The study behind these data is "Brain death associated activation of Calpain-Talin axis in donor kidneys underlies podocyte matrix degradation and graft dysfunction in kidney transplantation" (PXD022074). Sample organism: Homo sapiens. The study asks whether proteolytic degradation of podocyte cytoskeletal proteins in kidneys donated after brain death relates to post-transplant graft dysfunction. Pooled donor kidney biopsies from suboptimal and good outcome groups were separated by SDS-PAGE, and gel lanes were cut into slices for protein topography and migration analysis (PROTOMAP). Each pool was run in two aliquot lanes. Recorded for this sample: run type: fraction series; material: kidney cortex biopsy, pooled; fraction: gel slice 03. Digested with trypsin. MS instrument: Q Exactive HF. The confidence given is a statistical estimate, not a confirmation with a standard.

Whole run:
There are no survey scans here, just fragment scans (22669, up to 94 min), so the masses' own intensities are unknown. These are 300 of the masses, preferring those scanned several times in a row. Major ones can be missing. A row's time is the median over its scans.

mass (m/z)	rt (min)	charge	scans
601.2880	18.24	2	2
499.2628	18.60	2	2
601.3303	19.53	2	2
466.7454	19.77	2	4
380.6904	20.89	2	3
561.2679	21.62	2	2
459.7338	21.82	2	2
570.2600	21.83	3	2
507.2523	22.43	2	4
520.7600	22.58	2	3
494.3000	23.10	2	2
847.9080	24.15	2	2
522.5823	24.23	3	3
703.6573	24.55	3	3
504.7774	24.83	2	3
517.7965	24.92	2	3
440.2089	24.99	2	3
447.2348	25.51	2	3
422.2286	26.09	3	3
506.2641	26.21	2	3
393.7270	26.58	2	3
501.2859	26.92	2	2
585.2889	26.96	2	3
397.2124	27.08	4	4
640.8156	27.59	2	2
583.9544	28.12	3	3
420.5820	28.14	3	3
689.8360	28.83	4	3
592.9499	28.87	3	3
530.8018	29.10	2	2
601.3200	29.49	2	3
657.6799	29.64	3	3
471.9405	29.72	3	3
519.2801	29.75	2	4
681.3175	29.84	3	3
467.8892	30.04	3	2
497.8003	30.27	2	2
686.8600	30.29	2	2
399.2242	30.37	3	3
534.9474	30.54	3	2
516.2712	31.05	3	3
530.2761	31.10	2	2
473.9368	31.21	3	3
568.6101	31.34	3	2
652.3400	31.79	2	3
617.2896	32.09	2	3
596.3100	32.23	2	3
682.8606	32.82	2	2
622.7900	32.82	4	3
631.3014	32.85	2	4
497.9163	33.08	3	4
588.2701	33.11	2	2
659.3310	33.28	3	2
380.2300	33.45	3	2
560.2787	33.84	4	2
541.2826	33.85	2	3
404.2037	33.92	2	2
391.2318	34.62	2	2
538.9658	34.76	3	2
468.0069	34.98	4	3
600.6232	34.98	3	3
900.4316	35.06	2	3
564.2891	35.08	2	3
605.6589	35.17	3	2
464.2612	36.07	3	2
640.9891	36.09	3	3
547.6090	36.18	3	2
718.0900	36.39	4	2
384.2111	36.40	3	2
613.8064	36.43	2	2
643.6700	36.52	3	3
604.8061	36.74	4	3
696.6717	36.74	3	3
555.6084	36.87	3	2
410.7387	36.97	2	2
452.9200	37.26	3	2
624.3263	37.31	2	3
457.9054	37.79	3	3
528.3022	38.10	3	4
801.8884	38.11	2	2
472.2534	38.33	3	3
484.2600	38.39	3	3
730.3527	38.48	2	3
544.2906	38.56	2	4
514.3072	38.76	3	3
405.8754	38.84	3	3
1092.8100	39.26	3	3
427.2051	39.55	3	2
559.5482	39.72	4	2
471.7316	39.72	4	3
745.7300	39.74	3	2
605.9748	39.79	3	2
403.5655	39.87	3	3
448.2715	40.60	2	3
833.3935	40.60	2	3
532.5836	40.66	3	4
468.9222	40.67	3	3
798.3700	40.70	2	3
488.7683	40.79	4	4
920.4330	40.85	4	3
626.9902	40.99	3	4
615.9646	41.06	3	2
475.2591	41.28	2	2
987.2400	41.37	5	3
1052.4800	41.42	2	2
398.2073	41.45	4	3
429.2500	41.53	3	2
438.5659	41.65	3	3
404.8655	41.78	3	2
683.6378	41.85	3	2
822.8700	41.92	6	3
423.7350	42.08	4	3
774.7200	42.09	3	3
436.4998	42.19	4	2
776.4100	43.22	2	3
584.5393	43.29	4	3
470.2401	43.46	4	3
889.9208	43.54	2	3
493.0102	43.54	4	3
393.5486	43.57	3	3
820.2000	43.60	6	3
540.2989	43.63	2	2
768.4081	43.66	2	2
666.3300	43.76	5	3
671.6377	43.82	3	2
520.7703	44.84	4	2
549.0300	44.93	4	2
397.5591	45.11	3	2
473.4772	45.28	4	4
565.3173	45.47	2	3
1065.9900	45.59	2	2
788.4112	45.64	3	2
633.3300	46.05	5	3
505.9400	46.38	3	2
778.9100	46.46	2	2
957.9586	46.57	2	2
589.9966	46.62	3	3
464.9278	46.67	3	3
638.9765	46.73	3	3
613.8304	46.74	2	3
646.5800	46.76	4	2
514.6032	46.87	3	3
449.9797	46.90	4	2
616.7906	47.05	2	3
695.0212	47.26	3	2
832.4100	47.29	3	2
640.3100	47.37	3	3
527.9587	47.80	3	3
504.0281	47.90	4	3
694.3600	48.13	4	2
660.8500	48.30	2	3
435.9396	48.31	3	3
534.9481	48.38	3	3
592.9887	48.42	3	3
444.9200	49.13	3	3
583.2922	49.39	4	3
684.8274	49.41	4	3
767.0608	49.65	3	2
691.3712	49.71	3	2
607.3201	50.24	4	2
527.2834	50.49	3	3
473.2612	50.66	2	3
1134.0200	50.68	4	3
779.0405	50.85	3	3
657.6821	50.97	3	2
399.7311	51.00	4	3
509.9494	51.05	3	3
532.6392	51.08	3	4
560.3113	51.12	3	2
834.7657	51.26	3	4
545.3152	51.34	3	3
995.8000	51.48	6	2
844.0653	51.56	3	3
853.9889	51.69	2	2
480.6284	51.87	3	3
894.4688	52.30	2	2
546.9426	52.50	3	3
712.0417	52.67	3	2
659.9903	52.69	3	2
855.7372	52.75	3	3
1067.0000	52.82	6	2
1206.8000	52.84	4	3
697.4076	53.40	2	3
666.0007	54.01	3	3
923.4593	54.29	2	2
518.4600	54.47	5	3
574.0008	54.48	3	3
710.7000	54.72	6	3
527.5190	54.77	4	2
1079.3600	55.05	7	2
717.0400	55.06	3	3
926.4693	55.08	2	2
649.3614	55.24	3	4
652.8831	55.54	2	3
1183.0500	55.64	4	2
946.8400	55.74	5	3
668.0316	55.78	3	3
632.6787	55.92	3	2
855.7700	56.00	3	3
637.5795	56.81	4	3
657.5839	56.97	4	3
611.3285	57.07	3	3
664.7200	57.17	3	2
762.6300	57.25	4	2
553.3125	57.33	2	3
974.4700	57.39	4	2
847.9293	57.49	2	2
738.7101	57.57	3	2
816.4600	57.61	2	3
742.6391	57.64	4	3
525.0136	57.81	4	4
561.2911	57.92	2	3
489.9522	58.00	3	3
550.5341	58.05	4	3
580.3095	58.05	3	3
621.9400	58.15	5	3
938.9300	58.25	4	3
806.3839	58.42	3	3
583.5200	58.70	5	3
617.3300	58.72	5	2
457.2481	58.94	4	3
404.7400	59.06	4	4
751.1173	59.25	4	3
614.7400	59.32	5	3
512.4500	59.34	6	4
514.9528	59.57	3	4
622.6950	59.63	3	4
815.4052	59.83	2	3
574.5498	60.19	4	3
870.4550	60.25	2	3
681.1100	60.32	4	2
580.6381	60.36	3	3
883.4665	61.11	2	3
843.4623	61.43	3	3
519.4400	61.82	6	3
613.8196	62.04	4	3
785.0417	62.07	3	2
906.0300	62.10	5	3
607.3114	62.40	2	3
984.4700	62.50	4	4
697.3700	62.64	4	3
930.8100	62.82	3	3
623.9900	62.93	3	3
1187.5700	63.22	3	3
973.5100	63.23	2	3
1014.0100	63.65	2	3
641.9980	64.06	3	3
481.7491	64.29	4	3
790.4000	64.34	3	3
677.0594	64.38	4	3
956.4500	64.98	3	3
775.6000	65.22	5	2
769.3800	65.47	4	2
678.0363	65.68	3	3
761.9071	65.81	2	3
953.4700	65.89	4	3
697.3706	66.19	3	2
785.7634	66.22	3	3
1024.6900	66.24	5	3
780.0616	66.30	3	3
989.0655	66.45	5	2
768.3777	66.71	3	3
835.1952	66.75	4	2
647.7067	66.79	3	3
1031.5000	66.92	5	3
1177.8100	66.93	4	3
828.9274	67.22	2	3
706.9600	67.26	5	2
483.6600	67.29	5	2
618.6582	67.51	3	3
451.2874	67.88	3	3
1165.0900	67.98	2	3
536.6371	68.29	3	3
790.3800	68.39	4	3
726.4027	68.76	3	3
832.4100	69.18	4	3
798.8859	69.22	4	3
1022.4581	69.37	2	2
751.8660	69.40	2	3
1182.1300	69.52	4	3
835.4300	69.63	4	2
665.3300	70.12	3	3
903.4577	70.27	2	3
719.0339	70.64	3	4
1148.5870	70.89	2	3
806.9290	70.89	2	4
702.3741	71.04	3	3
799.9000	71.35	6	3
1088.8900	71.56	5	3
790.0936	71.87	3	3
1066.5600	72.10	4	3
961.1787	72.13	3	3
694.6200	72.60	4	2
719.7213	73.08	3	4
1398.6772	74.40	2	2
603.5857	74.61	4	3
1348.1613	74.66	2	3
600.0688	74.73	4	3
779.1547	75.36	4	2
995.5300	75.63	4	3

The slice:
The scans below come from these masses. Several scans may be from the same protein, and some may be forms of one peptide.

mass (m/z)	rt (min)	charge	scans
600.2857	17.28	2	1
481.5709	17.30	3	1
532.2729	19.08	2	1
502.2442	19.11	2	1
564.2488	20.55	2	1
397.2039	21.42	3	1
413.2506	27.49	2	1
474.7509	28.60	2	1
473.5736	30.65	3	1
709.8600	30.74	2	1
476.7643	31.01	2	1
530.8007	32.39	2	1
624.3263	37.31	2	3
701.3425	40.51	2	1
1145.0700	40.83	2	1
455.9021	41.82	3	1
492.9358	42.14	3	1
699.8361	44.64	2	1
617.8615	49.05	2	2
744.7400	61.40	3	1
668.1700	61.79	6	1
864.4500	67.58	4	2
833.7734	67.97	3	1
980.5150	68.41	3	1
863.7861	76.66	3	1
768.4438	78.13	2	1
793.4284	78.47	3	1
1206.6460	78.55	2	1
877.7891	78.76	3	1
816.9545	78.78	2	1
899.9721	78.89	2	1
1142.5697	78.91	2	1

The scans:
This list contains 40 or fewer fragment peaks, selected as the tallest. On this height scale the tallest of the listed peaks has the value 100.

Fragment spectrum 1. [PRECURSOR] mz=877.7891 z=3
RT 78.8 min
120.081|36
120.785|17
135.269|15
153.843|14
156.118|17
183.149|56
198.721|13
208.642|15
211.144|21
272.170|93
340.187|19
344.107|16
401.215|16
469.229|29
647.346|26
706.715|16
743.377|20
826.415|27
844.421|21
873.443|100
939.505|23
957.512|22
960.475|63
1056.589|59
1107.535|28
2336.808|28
Explained peaks: 272.170 [y2] | 401.215 [y3] | 647.346 [y5] | 873.443 [y7] | 960.475 [y8] | 1107.535 [y9] | 743.377 [b6] | 844.421 [b7] | 957.512 [b8] | 1056.589 [b9] | 826.415 [b7-H2O] | 939.505 [b8-H2O] | 183.149 [internal PI-CO] | 211.144 [internal PI] | 340.187 [internal PIE] | 469.229 [internal PIEE] | 120.081 [immonium F]
ID: (ac)-FFLHGVTLVPIEEFSPEFVEPR 30%

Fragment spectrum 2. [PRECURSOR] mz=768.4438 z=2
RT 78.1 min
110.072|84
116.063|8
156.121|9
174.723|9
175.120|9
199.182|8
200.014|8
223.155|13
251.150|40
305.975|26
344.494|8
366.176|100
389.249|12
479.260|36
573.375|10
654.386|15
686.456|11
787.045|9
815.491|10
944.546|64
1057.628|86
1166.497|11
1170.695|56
Explained peaks: 175.120 [y1] | 389.249 [y3] | 573.375 [y5] | 686.456 [y6] | 815.491 [y7] | 944.546 [y8] | 1057.628 [y9] | 1170.695 [y10] | 654.386 [y11^2] | 366.176 [b3] | 479.260 [b4] | 223.155 [internal LH-CO] | 251.150 [internal LH] | 110.072 [immonium H]
ID: DLHLLEEIALTLR 99%

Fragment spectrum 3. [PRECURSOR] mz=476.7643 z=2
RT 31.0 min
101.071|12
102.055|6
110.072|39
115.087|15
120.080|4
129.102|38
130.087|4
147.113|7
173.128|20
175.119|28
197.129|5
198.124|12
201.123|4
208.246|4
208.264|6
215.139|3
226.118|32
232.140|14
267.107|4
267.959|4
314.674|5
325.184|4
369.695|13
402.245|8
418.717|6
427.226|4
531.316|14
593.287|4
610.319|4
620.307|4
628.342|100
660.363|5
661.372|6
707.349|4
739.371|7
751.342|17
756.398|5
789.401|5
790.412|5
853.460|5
Explained peaks: 175.119 [y1] | 232.140 [y2] | 402.245 [y4] | 628.342 [y6] | 314.674 [y6^2] | 756.398 [y7] | 853.460 [y8] | 427.226 [y8^2] | 197.129 [b2] | 325.184 [b3] | 610.319 [y6-H2O] | 739.371 [y7-NH3] | 369.695 [y7-H2O^2] | 418.717 [y8-NH3^2] | 198.124 [internal PQ-CO] | 226.118 [internal PQ] | 101.071 [immonium Q] | 102.055 [immonium E]
ID: VPQPEGLGR 99%

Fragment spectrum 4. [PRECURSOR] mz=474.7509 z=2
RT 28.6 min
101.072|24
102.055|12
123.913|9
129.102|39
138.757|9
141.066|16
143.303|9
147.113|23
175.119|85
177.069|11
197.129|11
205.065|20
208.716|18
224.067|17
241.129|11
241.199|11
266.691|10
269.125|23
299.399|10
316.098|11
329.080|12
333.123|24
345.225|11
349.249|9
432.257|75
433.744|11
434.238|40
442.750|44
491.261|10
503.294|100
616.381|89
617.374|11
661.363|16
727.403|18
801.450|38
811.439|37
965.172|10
Explained peaks: 175.119 [y1] | 345.225 [y3] | 432.257 [y4] | 503.294 [y5] | 616.381 [y6] | 205.065 [b2] | 333.123 [b3] | 141.066 [b2-CH4SO] | 269.125 [b3-CH4SO] | 316.098 [b3-NH3] | 177.069 [a2] | 442.750 [prec-CH4SO^2] | 101.072 [immonium Q]
ID: M(ox)GQLASGIR 99%

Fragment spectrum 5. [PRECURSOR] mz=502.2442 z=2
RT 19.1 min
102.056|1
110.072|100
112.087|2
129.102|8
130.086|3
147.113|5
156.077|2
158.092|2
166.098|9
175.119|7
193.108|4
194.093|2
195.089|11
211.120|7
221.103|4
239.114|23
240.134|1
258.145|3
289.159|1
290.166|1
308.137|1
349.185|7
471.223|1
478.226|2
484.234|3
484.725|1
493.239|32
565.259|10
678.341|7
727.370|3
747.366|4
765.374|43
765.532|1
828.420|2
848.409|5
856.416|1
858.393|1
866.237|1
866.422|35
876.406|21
Explained peaks: 175.119 [y1] | 349.185 [y3] | 478.226 [y4] | 565.259 [y5] | 678.341 [y6] | 765.374 [y7] | 866.422 [y8] | 239.114 [b2] | 158.092 [y1-NH3] | 747.366 [y7-H2O] | 848.409 [y8-H2O] | 221.103 [b2-H2O] | 308.137 [b3-H2O] | 211.120 [a2] | 493.239 [prec-H2O^2] | 102.056 [immonium E] | 110.072 [immonium H] | 112.087 [immonium R-NH3]
ID: HTSISESSR 99%

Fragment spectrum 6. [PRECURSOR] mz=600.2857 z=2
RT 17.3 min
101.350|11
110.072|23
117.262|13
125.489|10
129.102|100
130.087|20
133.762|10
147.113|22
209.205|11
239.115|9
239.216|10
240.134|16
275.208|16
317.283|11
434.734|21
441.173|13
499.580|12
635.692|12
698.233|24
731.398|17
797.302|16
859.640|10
Explained peaks: 147.113 [y1] | 275.208 [y2] | 731.398 [y6] | 434.734 [y7^2] | 698.233 [b6] | 797.302 [b7] | 129.102 [y1-H2O] | 130.087 [y1-NH3] | 110.072 [immonium H]
ID: SDEHNDVQKK 99%

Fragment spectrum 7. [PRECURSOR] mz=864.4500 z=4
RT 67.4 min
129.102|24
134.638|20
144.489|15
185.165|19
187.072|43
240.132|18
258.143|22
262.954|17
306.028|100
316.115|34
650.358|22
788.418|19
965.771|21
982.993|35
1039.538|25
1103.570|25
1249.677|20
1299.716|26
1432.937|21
Explained peaks: 1299.716 [y11] | 650.358 [y11^2] | 187.072 [b2] | 316.115 [b3] | 129.102 [y1-H2O] | 258.143 [y2-H2O]
ID: ADELNQTGQILVEQMGKEGLPTEEIKNVLEK as its M+1 isotope 35%; ADELN(deam)QTGQILVEQMGKEGLPTEEIKNVLEK 10%; ADELNQTGQILVEQ(deam)MGKEGLPTEEIKNVLEK 10%

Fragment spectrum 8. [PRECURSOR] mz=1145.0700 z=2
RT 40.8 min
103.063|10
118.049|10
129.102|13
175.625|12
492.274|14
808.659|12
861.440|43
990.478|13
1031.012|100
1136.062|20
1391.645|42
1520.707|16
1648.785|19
Explained peaks: 861.440 [y8] | 990.478 [y9] | 1391.645 [y12] | 1520.707 [y13] | 1648.785 [y14] | 1031.012 [y18^2] | 1136.062 [prec-H2O^2]
ID: EVPTTLKEC(cam)IQEPSSVSQTR 90%

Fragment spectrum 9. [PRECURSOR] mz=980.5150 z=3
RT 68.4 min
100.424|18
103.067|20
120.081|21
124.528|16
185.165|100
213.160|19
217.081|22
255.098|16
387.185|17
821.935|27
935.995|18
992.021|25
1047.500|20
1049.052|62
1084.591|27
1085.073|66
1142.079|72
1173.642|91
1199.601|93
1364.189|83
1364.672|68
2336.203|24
Explained peaks: 821.935 [y14^2] | 1049.052 [y18^2] | 1084.591 [y19^2] | 1142.079 [y20^2] | 1199.601 [y21^2] | 1364.189 [y24^2] | 213.160 [b2] | 2336.203 [b21] | 185.165 [a2] | 217.081 [internal SE]
ID: LVSELDDANLQVENVRDQALILMNAR 90%

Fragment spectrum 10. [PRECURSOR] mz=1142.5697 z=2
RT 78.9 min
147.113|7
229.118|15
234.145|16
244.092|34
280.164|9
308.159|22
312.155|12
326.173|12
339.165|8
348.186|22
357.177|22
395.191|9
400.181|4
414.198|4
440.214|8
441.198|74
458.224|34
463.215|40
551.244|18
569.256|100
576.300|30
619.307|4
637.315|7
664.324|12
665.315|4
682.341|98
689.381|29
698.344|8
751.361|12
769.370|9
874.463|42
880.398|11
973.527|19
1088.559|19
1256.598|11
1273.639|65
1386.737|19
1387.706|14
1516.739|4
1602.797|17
Explained peaks: 147.113 [y1] | 234.145 [y2] | 348.186 [y3] | 463.215 [y4] | 576.300 [y5] | 689.381 [y6] | 874.463 [y8] | 973.527 [y9] | 1088.559 [y10] | 1273.639 [y12] | 1602.797 [y15] | 326.173 [b3] | 441.198 [b4] | 569.256 [b5] | 682.341 [b6] | 769.370 [b7] | 308.159 [b3-H2O] | 551.244 [b5-H2O] | 664.324 [b6-H2O] | 665.315 [b6-NH3] | 751.361 [b7-H2O] | 880.398 [b8-H2O] | 229.118 [internal LD] | 244.092 [internal DQ] | 357.177 [internal LDQ] | 400.181 [internal GQDV] | 414.198 [internal IGQD] | 458.224 [internal TLDQ]
ID: (pyro)-QTLDQLSEIGQDVGQLLDNSK 99%

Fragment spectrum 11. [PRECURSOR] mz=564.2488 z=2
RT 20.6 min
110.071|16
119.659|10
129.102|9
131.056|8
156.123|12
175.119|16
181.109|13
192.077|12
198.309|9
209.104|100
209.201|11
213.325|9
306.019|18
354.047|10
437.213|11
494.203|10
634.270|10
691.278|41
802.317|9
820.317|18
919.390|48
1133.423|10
Explained peaks: 175.119 [y1] | 634.270 [y5] | 691.278 [y6] | 820.317 [y7] | 919.390 [y8] | 209.104 [b2] | 437.213 [b4] | 802.317 [y7-H2O] | 181.109 [a2] | 110.071 [immonium H]
ID: AHVEGPSC(cam)DR 99%

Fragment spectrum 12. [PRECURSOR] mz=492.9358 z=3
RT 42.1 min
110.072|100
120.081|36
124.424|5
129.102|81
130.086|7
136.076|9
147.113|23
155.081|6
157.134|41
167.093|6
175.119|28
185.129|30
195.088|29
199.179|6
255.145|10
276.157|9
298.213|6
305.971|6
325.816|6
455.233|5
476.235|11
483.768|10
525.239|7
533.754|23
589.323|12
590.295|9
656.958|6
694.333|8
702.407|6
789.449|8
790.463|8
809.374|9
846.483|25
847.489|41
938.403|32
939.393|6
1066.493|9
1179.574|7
Explained peaks: 175.119 [y1] | 694.333 [y5] | 809.374 [y6] | 938.403 [y7] | 1066.493 [y8] | 533.754 [y8^2] | 1179.574 [y9] | 590.295 [y9^2] | 185.129 [b2] | 298.213 [b3] | 525.239 [y8-NH3^2] | 157.134 [a2]
ID: LAILKEDMEMKR 99%

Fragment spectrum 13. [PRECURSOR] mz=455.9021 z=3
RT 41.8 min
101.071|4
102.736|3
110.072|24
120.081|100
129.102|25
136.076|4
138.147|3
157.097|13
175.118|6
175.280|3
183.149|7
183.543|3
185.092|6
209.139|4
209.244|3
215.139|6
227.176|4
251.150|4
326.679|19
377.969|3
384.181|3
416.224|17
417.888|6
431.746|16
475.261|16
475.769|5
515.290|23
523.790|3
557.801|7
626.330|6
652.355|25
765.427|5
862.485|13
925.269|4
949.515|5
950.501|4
Explained peaks: 175.118 [y1] | 416.224 [y4] | 515.290 [y5] | 652.355 [y6] | 326.679 [y6^2] | 765.427 [y7] | 862.485 [y8] | 431.746 [y8^2] | 949.515 [y9] | 475.261 [y9^2] | 523.790 [y10^2] | 157.097 [internal PS-CO] | 185.092 [internal PS] | 251.150 [internal IH] | 110.072 [immonium H] | 120.081 [immonium F]
ID: GDFPSPIHVSGPR 99%

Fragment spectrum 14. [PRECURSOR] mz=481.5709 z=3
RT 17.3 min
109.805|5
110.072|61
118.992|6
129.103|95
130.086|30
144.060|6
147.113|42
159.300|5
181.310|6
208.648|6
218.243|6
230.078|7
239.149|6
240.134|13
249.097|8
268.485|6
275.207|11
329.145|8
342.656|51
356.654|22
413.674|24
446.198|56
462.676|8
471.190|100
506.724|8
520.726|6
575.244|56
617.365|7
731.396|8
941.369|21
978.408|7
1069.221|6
Relative to scan 6, the neutral mass is about 243.13 Da heavier. Shared peaks include scan 6's y1, y2 and y6. Moved by the same mass: that scan's b6 to 941.369 (b8 here).
Explained peaks: 147.113 [y1] | 275.207 [y2] | 617.365 [y5] | 731.396 [y6] | 446.198 [b4] | 575.244 [b5] | 356.654 [b6^2] | 413.674 [b7^2] | 941.369 [b8] | 471.190 [b8^2] | 520.726 [b9^2] | 129.103 [y1-H2O] | 130.086 [y1-NH3] | 462.676 [b8-NH3^2] | 230.078 [internal ND] | 329.145 [internal NDV] | 110.072 [immonium H]
ID: SRSDEHNDVQKK 99%

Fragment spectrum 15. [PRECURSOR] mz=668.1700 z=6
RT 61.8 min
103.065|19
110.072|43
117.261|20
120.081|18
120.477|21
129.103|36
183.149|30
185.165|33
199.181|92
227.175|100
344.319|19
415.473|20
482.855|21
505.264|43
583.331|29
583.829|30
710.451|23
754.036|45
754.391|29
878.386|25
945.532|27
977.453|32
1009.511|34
Explained peaks: 583.331 [y10^2] | 754.036 [y21^3] | 878.386 [b8] | 977.453 [b9] | 754.391 [y13-NH3^2] | 110.072 [immonium H] | 120.081 [immonium F] | 583.829 [y10^2+i]
ID: KYADGEVDVVVLEDPLPGGKGHDSTEEPPLFSSHKPR as its M+2 isotope 60%

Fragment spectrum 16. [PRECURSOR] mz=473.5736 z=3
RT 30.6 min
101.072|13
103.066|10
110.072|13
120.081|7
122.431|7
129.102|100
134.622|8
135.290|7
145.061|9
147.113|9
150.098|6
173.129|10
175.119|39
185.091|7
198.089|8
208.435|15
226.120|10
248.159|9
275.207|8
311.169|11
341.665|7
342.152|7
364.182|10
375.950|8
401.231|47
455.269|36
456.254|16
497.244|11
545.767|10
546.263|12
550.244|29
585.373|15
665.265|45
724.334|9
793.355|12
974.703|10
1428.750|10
Explained peaks: 175.119 [y1] | 550.244 [y4] | 665.265 [y5] | 793.355 [y6] | 497.244 [y8^2] | 545.767 [y9^2] | 364.182 [y9^3] | 198.089 [b2-H2O] | 311.169 [b3-H2O] | 101.072 [a1]
ID: QSLPSLKDSC(cam)QR 99%

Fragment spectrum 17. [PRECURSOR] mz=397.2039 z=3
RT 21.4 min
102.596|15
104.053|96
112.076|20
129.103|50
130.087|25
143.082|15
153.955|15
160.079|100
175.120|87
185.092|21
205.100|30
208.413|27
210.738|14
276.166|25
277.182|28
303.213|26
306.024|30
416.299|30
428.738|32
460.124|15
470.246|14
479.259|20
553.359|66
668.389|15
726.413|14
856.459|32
Explained peaks: 175.120 [y1] | 303.213 [y2] | 416.299 [y3] | 553.359 [y4] | 277.182 [y4^2] | 668.389 [y5] | 856.459 [y7] | 428.738 [y7^2] | 479.259 [y8^2] | 470.246 [y8-H2O^2] | 205.100 [a2] | 104.053 [immonium M]
ID: MTTSTDHLKR 99%

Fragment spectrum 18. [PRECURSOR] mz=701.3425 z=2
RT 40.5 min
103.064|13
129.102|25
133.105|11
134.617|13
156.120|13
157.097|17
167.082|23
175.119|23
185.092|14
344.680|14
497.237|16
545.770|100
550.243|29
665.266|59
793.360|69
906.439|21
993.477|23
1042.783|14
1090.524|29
Compared with scan 16, this peptide measures about 17.03 Da lighter. The peaks in common include that scan's y1, y4, y5, y6, y8^2 and y9^2.
Explained peaks: 175.119 [y1] | 550.243 [y4] | 665.266 [y5] | 793.360 [y6] | 906.439 [y7] | 993.477 [y8] | 497.237 [y8^2] | 1090.524 [y9] | 545.770 [y9^2] | 157.097 [internal PS-CO] | 167.082 [internal PS-H2O] | 185.092 [internal PS]
ID: (pyro)-QSLPSLKDSC(cam)QR 99%

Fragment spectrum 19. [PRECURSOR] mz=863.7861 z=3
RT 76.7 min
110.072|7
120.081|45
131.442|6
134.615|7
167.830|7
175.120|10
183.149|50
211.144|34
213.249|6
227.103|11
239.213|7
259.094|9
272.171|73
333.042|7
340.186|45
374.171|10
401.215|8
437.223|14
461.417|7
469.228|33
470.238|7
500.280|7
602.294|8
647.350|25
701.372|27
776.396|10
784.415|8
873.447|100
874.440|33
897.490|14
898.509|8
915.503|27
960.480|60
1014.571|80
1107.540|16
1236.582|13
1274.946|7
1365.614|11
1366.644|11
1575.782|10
Explained peaks: 175.120 [y1] | 272.171 [y2] | 401.215 [y3] | 500.280 [y4] | 647.350 [y5] | 776.396 [y6] | 873.447 [y7] | 437.223 [y7^2] | 960.480 [y8] | 1107.540 [y9] | 1236.582 [y10] | 1365.614 [y11] | 1575.782 [y13] | 701.372 [b6] | 915.503 [b8] | 1014.571 [b9] | 784.415 [b7-H2O] | 897.490 [b8-H2O] | 183.149 [internal PI-CO] | 211.144 [internal PI] | 227.103 [internal PE] | 259.094 [internal EE] | 340.186 [internal PIE] | 374.171 [internal PEF] | 469.228 [internal PIEE] | 110.072 [immonium H] | 120.081 [immonium F]
ID: FFLHGVTLVPIEEFSPEFVEPR 99%

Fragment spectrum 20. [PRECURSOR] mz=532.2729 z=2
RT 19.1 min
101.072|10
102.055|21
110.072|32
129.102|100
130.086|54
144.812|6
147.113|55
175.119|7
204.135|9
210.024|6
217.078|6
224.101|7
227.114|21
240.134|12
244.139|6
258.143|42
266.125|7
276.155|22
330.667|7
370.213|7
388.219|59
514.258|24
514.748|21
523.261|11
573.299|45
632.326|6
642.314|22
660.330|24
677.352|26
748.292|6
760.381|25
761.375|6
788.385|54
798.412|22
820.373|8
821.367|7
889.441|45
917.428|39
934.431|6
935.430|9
Explained peaks: 147.113 [y1] | 276.155 [y2] | 244.139 [b2] | 573.299 [b5] | 660.330 [b6] | 330.667 [b6^2] | 788.385 [b7] | 917.428 [b8] | 129.102 [y1-H2O] | 130.086 [y1-NH3] | 258.143 [y2-H2O] | 227.114 [b2-NH3] | 642.314 [b6-H2O] | 523.261 [prec-H2O^2] | 101.072 [immonium Q] | 102.055 [immonium E]
ID: SRLSESQEK 95%

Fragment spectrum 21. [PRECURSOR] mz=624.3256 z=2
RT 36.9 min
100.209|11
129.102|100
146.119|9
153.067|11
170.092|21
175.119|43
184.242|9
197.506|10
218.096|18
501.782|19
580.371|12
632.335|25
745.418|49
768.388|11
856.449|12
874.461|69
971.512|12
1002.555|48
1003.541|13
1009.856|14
Explained peaks: 175.119 [y1] | 632.335 [y5] | 745.418 [y6] | 874.461 [y7] | 1002.555 [y8] | 501.782 [y8^2] | 856.449 [y7-H2O] | 218.096 [a2]
ID: NMKEIETNLR 99%

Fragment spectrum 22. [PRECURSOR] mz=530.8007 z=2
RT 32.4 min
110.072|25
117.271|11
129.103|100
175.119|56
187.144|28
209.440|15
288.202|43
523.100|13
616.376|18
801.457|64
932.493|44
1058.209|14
Explained peaks: 175.119 [y1] | 288.202 [y2] | 616.376 [y6] | 801.457 [y8] | 932.493 [y9]
ID: KMGQLASGIR 99%

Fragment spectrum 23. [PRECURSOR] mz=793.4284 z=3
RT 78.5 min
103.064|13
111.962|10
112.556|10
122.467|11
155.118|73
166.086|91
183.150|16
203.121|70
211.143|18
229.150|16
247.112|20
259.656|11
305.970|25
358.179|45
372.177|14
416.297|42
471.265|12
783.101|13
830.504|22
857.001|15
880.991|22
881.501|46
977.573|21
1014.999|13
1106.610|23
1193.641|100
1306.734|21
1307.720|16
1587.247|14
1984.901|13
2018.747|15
Explained peaks: 416.297 [y3] | 830.504 [y7] | 977.573 [y8] | 1106.610 [y9] | 1193.641 [y10] | 1306.734 [y11] | 880.991 [y15^2] | 247.112 [b2] | 372.177 [internal EEL]
ID: VM(ox)EELPLMLLSEFSLVDKLR 90%

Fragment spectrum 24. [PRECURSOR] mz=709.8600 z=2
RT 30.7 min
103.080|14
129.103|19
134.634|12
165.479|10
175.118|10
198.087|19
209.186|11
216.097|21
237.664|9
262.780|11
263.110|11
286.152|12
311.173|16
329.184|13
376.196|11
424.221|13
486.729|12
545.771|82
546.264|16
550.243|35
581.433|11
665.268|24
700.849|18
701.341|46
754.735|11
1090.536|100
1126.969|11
Same neutral mass as scan 16, in a different charge state and at about the same time. Recurring here: that scan's y1, y4, y5 and y9^2.
Explained peaks: 175.118 [y1] | 550.243 [y4] | 665.268 [y5] | 1090.536 [y9] | 545.771 [y9^2] | 216.097 [b2] | 329.184 [b3] | 286.152 [y2-NH3] | 198.087 [b2-H2O] | 311.173 [b3-H2O] | 700.849 [prec-H2O^2] | 701.341 [prec-NH3^2]
ID: QSLPSLKDSC(cam)QR 90%

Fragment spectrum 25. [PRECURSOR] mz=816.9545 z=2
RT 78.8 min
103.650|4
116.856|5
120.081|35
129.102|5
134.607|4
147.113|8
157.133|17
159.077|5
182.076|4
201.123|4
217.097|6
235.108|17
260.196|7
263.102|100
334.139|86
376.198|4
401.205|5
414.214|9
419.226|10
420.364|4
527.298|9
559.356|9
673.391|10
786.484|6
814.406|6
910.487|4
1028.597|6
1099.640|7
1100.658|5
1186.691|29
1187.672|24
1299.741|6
Explained peaks: 147.113 [y1] | 260.196 [y2] | 559.356 [y4] | 673.391 [y5] | 786.484 [y6] | 1028.597 [y8] | 1099.640 [y9] | 1186.691 [y10] | 1299.741 [y11] | 263.102 [b2] | 334.139 [b3] | 129.102 [y1-H2O] | 235.108 [a2] | 159.077 [internal SA] | 201.123 [internal IS] | 414.214 [internal LNW] | 527.298 [internal LLNW] | 120.081 [immonium F]
ID: FDAISAELLNWILK 99%

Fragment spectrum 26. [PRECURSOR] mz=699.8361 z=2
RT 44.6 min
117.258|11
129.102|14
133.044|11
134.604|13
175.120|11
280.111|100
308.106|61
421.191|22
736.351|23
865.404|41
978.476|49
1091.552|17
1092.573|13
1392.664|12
Explained peaks: 175.120 [y1] | 736.351 [y7] | 865.404 [y8] | 978.476 [y9] | 1091.552 [y10] | 308.106 [b2] | 421.191 [b3] | 133.044 [a1] | 280.111 [a2]
ID: C(cam)FLLESNSSSVR 90%

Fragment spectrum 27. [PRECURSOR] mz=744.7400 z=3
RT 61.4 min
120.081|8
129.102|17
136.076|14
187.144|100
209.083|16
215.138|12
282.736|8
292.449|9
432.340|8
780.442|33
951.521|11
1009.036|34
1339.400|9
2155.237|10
Explained peaks: 187.144 [y3^2] | 1009.036 [y17^2] | 215.138 [b2] | 129.102 [y1-H2O] | 136.076 [immonium Y]
ID: TLMITYVPKDIEDPELIIK as its M+1 isotope 40%

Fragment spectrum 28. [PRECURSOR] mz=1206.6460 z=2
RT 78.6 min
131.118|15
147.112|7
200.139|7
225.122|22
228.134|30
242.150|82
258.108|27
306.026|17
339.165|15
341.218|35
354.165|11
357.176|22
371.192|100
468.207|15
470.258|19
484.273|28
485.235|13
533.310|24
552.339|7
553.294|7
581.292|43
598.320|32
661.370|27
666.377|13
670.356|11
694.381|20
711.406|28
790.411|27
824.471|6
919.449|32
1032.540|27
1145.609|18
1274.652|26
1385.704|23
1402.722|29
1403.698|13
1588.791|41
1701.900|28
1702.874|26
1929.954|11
Explained peaks: 147.112 [y1] | 533.310 [y4] | 661.370 [y5] | 790.411 [y6] | 919.449 [y7] | 1032.540 [y8] | 1145.609 [y9] | 1274.652 [y10] | 1402.722 [y11] | 1588.791 [y12] | 1701.900 [y13] | 242.150 [b2] | 371.192 [b3] | 484.273 [b4] | 598.320 [b5] | 711.406 [b6] | 824.471 [b7] | 1385.704 [y11-NH3] | 225.122 [b2-NH3] | 354.165 [b3-NH3] | 581.292 [b5-NH3] | 694.381 [b6-NH3] | 200.139 [internal IN-CO] | 228.134 [internal IN] | 258.108 [internal QE] | 339.165 [internal EIN-H2O] | 341.218 [internal INI] | 357.176 [internal EIN] | 470.258 [internal EINI] | 485.235 [internal QEIN]
ID: LQEINILWQELLEEQC(cam)LLK 99%

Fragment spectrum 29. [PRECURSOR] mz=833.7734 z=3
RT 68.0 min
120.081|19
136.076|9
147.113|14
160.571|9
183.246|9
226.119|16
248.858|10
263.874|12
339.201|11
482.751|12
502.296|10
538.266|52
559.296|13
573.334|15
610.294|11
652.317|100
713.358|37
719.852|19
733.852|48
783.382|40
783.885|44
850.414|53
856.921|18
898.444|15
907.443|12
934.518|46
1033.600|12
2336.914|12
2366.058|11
Explained peaks: 147.113 [y1] | 502.296 [y4] | 573.334 [y5] | 1033.600 [y9] | 713.358 [b6] | 850.414 [b7] | 538.266 [b9^2] | 652.317 [b11^2] | 733.852 [b12^2] | 783.382 [b13^2] | 856.921 [b14^2] | 907.443 [b15^2] | 898.444 [b15-H2O^2] | 226.119 [internal PQ] | 339.201 [internal PQL] | 120.081 [immonium F] | 136.076 [immonium Y] | 783.885 [b13^2+i]
ID: ADLEQRHPQLDYVFTLAQNLK 99%

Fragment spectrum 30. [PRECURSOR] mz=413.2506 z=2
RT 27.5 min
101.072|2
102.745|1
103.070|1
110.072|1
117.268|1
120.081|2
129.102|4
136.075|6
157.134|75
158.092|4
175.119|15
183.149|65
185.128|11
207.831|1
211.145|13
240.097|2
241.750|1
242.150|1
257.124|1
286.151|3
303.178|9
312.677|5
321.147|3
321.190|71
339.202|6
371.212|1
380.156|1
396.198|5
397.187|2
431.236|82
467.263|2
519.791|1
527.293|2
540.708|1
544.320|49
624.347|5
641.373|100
Explained peaks: 175.119 [y1] | 303.178 [y2] | 431.236 [y3] | 544.320 [y4] | 641.373 [y5] | 321.190 [y5^2] | 185.128 [b2] | 158.092 [y1-NH3] | 286.151 [y2-NH3] | 527.293 [y4-NH3] | 624.347 [y5-NH3] | 312.677 [y5-NH3^2] | 157.134 [a2] | 183.149 [internal IP-CO] | 211.145 [internal IP] | 242.150 [internal IQ] | 257.124 [internal QQ] | 339.202 [internal PIQ] | 467.263 [internal PIQQ] | 101.072 [immonium Q]
ID: AIPIQQR 99%

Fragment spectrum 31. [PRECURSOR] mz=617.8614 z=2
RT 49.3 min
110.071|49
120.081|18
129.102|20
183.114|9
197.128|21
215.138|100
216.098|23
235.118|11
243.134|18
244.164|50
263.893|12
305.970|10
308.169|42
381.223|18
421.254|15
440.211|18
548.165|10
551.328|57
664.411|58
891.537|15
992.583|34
Explained peaks: 244.164 [y2] | 381.223 [y3] | 551.328 [y5] | 664.411 [y6] | 891.537 [y8] | 992.583 [y9] | 243.134 [b2] | 129.102 [y1-H2O] | 440.211 [b4-H2O] | 215.138 [a2] | 216.098 [internal TN] | 235.118 [internal HP] | 308.169 [internal GLH] | 421.254 [internal LGLH] | 110.071 [immonium H]
ID: ELTNLLGLHPK 99%

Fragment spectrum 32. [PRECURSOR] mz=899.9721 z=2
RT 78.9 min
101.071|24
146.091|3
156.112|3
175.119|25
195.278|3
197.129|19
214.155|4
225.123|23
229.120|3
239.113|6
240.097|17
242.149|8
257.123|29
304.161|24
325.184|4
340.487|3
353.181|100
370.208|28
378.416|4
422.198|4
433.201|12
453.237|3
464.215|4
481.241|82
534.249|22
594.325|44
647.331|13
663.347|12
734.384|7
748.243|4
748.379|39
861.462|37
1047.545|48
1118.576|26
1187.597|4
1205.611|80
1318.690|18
Explained peaks: 175.119 [y1] | 304.161 [y2] | 433.201 [y3] | 534.249 [y4] | 647.331 [y5] | 748.379 [y6] | 861.462 [y7] | 1047.545 [y8] | 1118.576 [y9] | 1205.611 [y10] | 1318.690 [y11] | 225.123 [b2] | 353.181 [b3] | 481.241 [b4] | 594.325 [b5] | 1187.597 [y10-H2O] | 464.215 [b4-NH3] | 663.347 [b6-H2O] | 734.384 [b7-H2O] | 197.129 [a2] | 325.184 [a3] | 214.155 [internal LQ-CO] | 242.149 [internal LQ] | 257.123 [internal QQ] | 370.208 [internal LQQ] | 101.071 [immonium Q]
ID: (pyro)-QLQQLSAWLTLTEER 99%

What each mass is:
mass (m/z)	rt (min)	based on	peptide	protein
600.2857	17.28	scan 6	SDEHNDVQKK	UTRN
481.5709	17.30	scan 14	SRSDEHNDVQKK	UTRN
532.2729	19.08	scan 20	SRLSESQEK	UTRN
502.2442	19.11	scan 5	HTSISESSR	UTRN
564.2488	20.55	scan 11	AHVEGPSC(cam)DR	LAMA5
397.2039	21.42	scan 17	MTTSTDHLKR	ITGA1
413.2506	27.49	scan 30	AIPIQQR	UTRN
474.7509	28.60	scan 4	M(ox)GQLASGIR	UTRN
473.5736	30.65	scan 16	QSLPSLKDSC(cam)QR	UTRN
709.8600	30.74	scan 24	QSLPSLKDSC(cam)QR	UTRN
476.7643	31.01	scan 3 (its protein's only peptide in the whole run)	VPQPEGLGR	PLEC (rests on one peptide)
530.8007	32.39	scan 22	KMGQLASGIR	UTRN
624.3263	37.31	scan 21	NMKEIETNLR	UTRN
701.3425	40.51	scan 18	(pyro)-QSLPSLKDSC(cam)QR	UTRN
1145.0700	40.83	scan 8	EVPTTLKEC(cam)IQEPSSVSQTR	UTRN
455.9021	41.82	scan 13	GDFPSPIHVSGPR	AOC1
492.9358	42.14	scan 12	LAILKEDMEMKR	UTRN
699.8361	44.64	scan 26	C(cam)FLLESNSSSVR	UBR4
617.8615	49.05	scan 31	ELTNLLGLHPK	UTRN
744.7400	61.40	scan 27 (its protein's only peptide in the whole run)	TLMITYVPKDIEDPELIIK as its M+1 isotope (only a guess)	TMEM63C, if the peptide is right (rests on one peptide)
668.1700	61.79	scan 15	KYADGEVDVVVLEDPLPGGKGHDSTEEPPLFSSHKPR as its M+2 isotope (uncertain)	AOC1, if the peptide is right
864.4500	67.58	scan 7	ADELNQTGQILVEQMGKEGLPTEEIKNVLEK as its M+1 isotope (only a guess)	UTRN, if the peptide is right
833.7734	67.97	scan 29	ADLEQRHPQLDYVFTLAQNLK	UTRN
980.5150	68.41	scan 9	LVSELDDANLQVENVRDQALILMNAR	UTRN
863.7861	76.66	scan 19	FFLHGVTLVPIEEFSPEFVEPR	LAMA5
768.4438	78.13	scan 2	DLHLLEEIALTLR	UTRN
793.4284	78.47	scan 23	VM(ox)EELPLMLLSEFSLVDKLR	RNF213
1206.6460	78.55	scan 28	LQEINILWQELLEEQC(cam)LLK	UTRN
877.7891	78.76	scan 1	(ac)-FFLHGVTLVPIEEFSPEFVEPR (only a guess)	LAMA5, if the peptide is right
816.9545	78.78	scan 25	FDAISAELLNWILK	UTRN
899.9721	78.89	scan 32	(pyro)-QLQQLSAWLTLTEER	UTRN
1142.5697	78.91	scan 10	(pyro)-QTLDQLSEIGQDVGQLLDNSK	UTRN

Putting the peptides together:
- Scans 2, 4, 5, 6, 8, 9, 10, 12, 14, 16, 18, 20, 21, 22, 24, 25, 28, 29, 30, 31 and 32: 19 peptides of Utrophin (UTRN, P46939). These scans cover residues 24-35, 426-440, 524-542, 573-605, 692-705, 823-854, 1007-1019, 1075-1084, 1118-1126, 1693-1718, 1848-1864, 2177-2196 and 2274-2294 of its 3433 residues. Scan 7 may belong here too.
- Scans 11 and 19: 2 peptides of Laminin subunit alpha-5 (LAMA5, O15230). These scans cover residues 748-757 and 1182-1203 of its 3695 residues. Scan 1 may belong here too.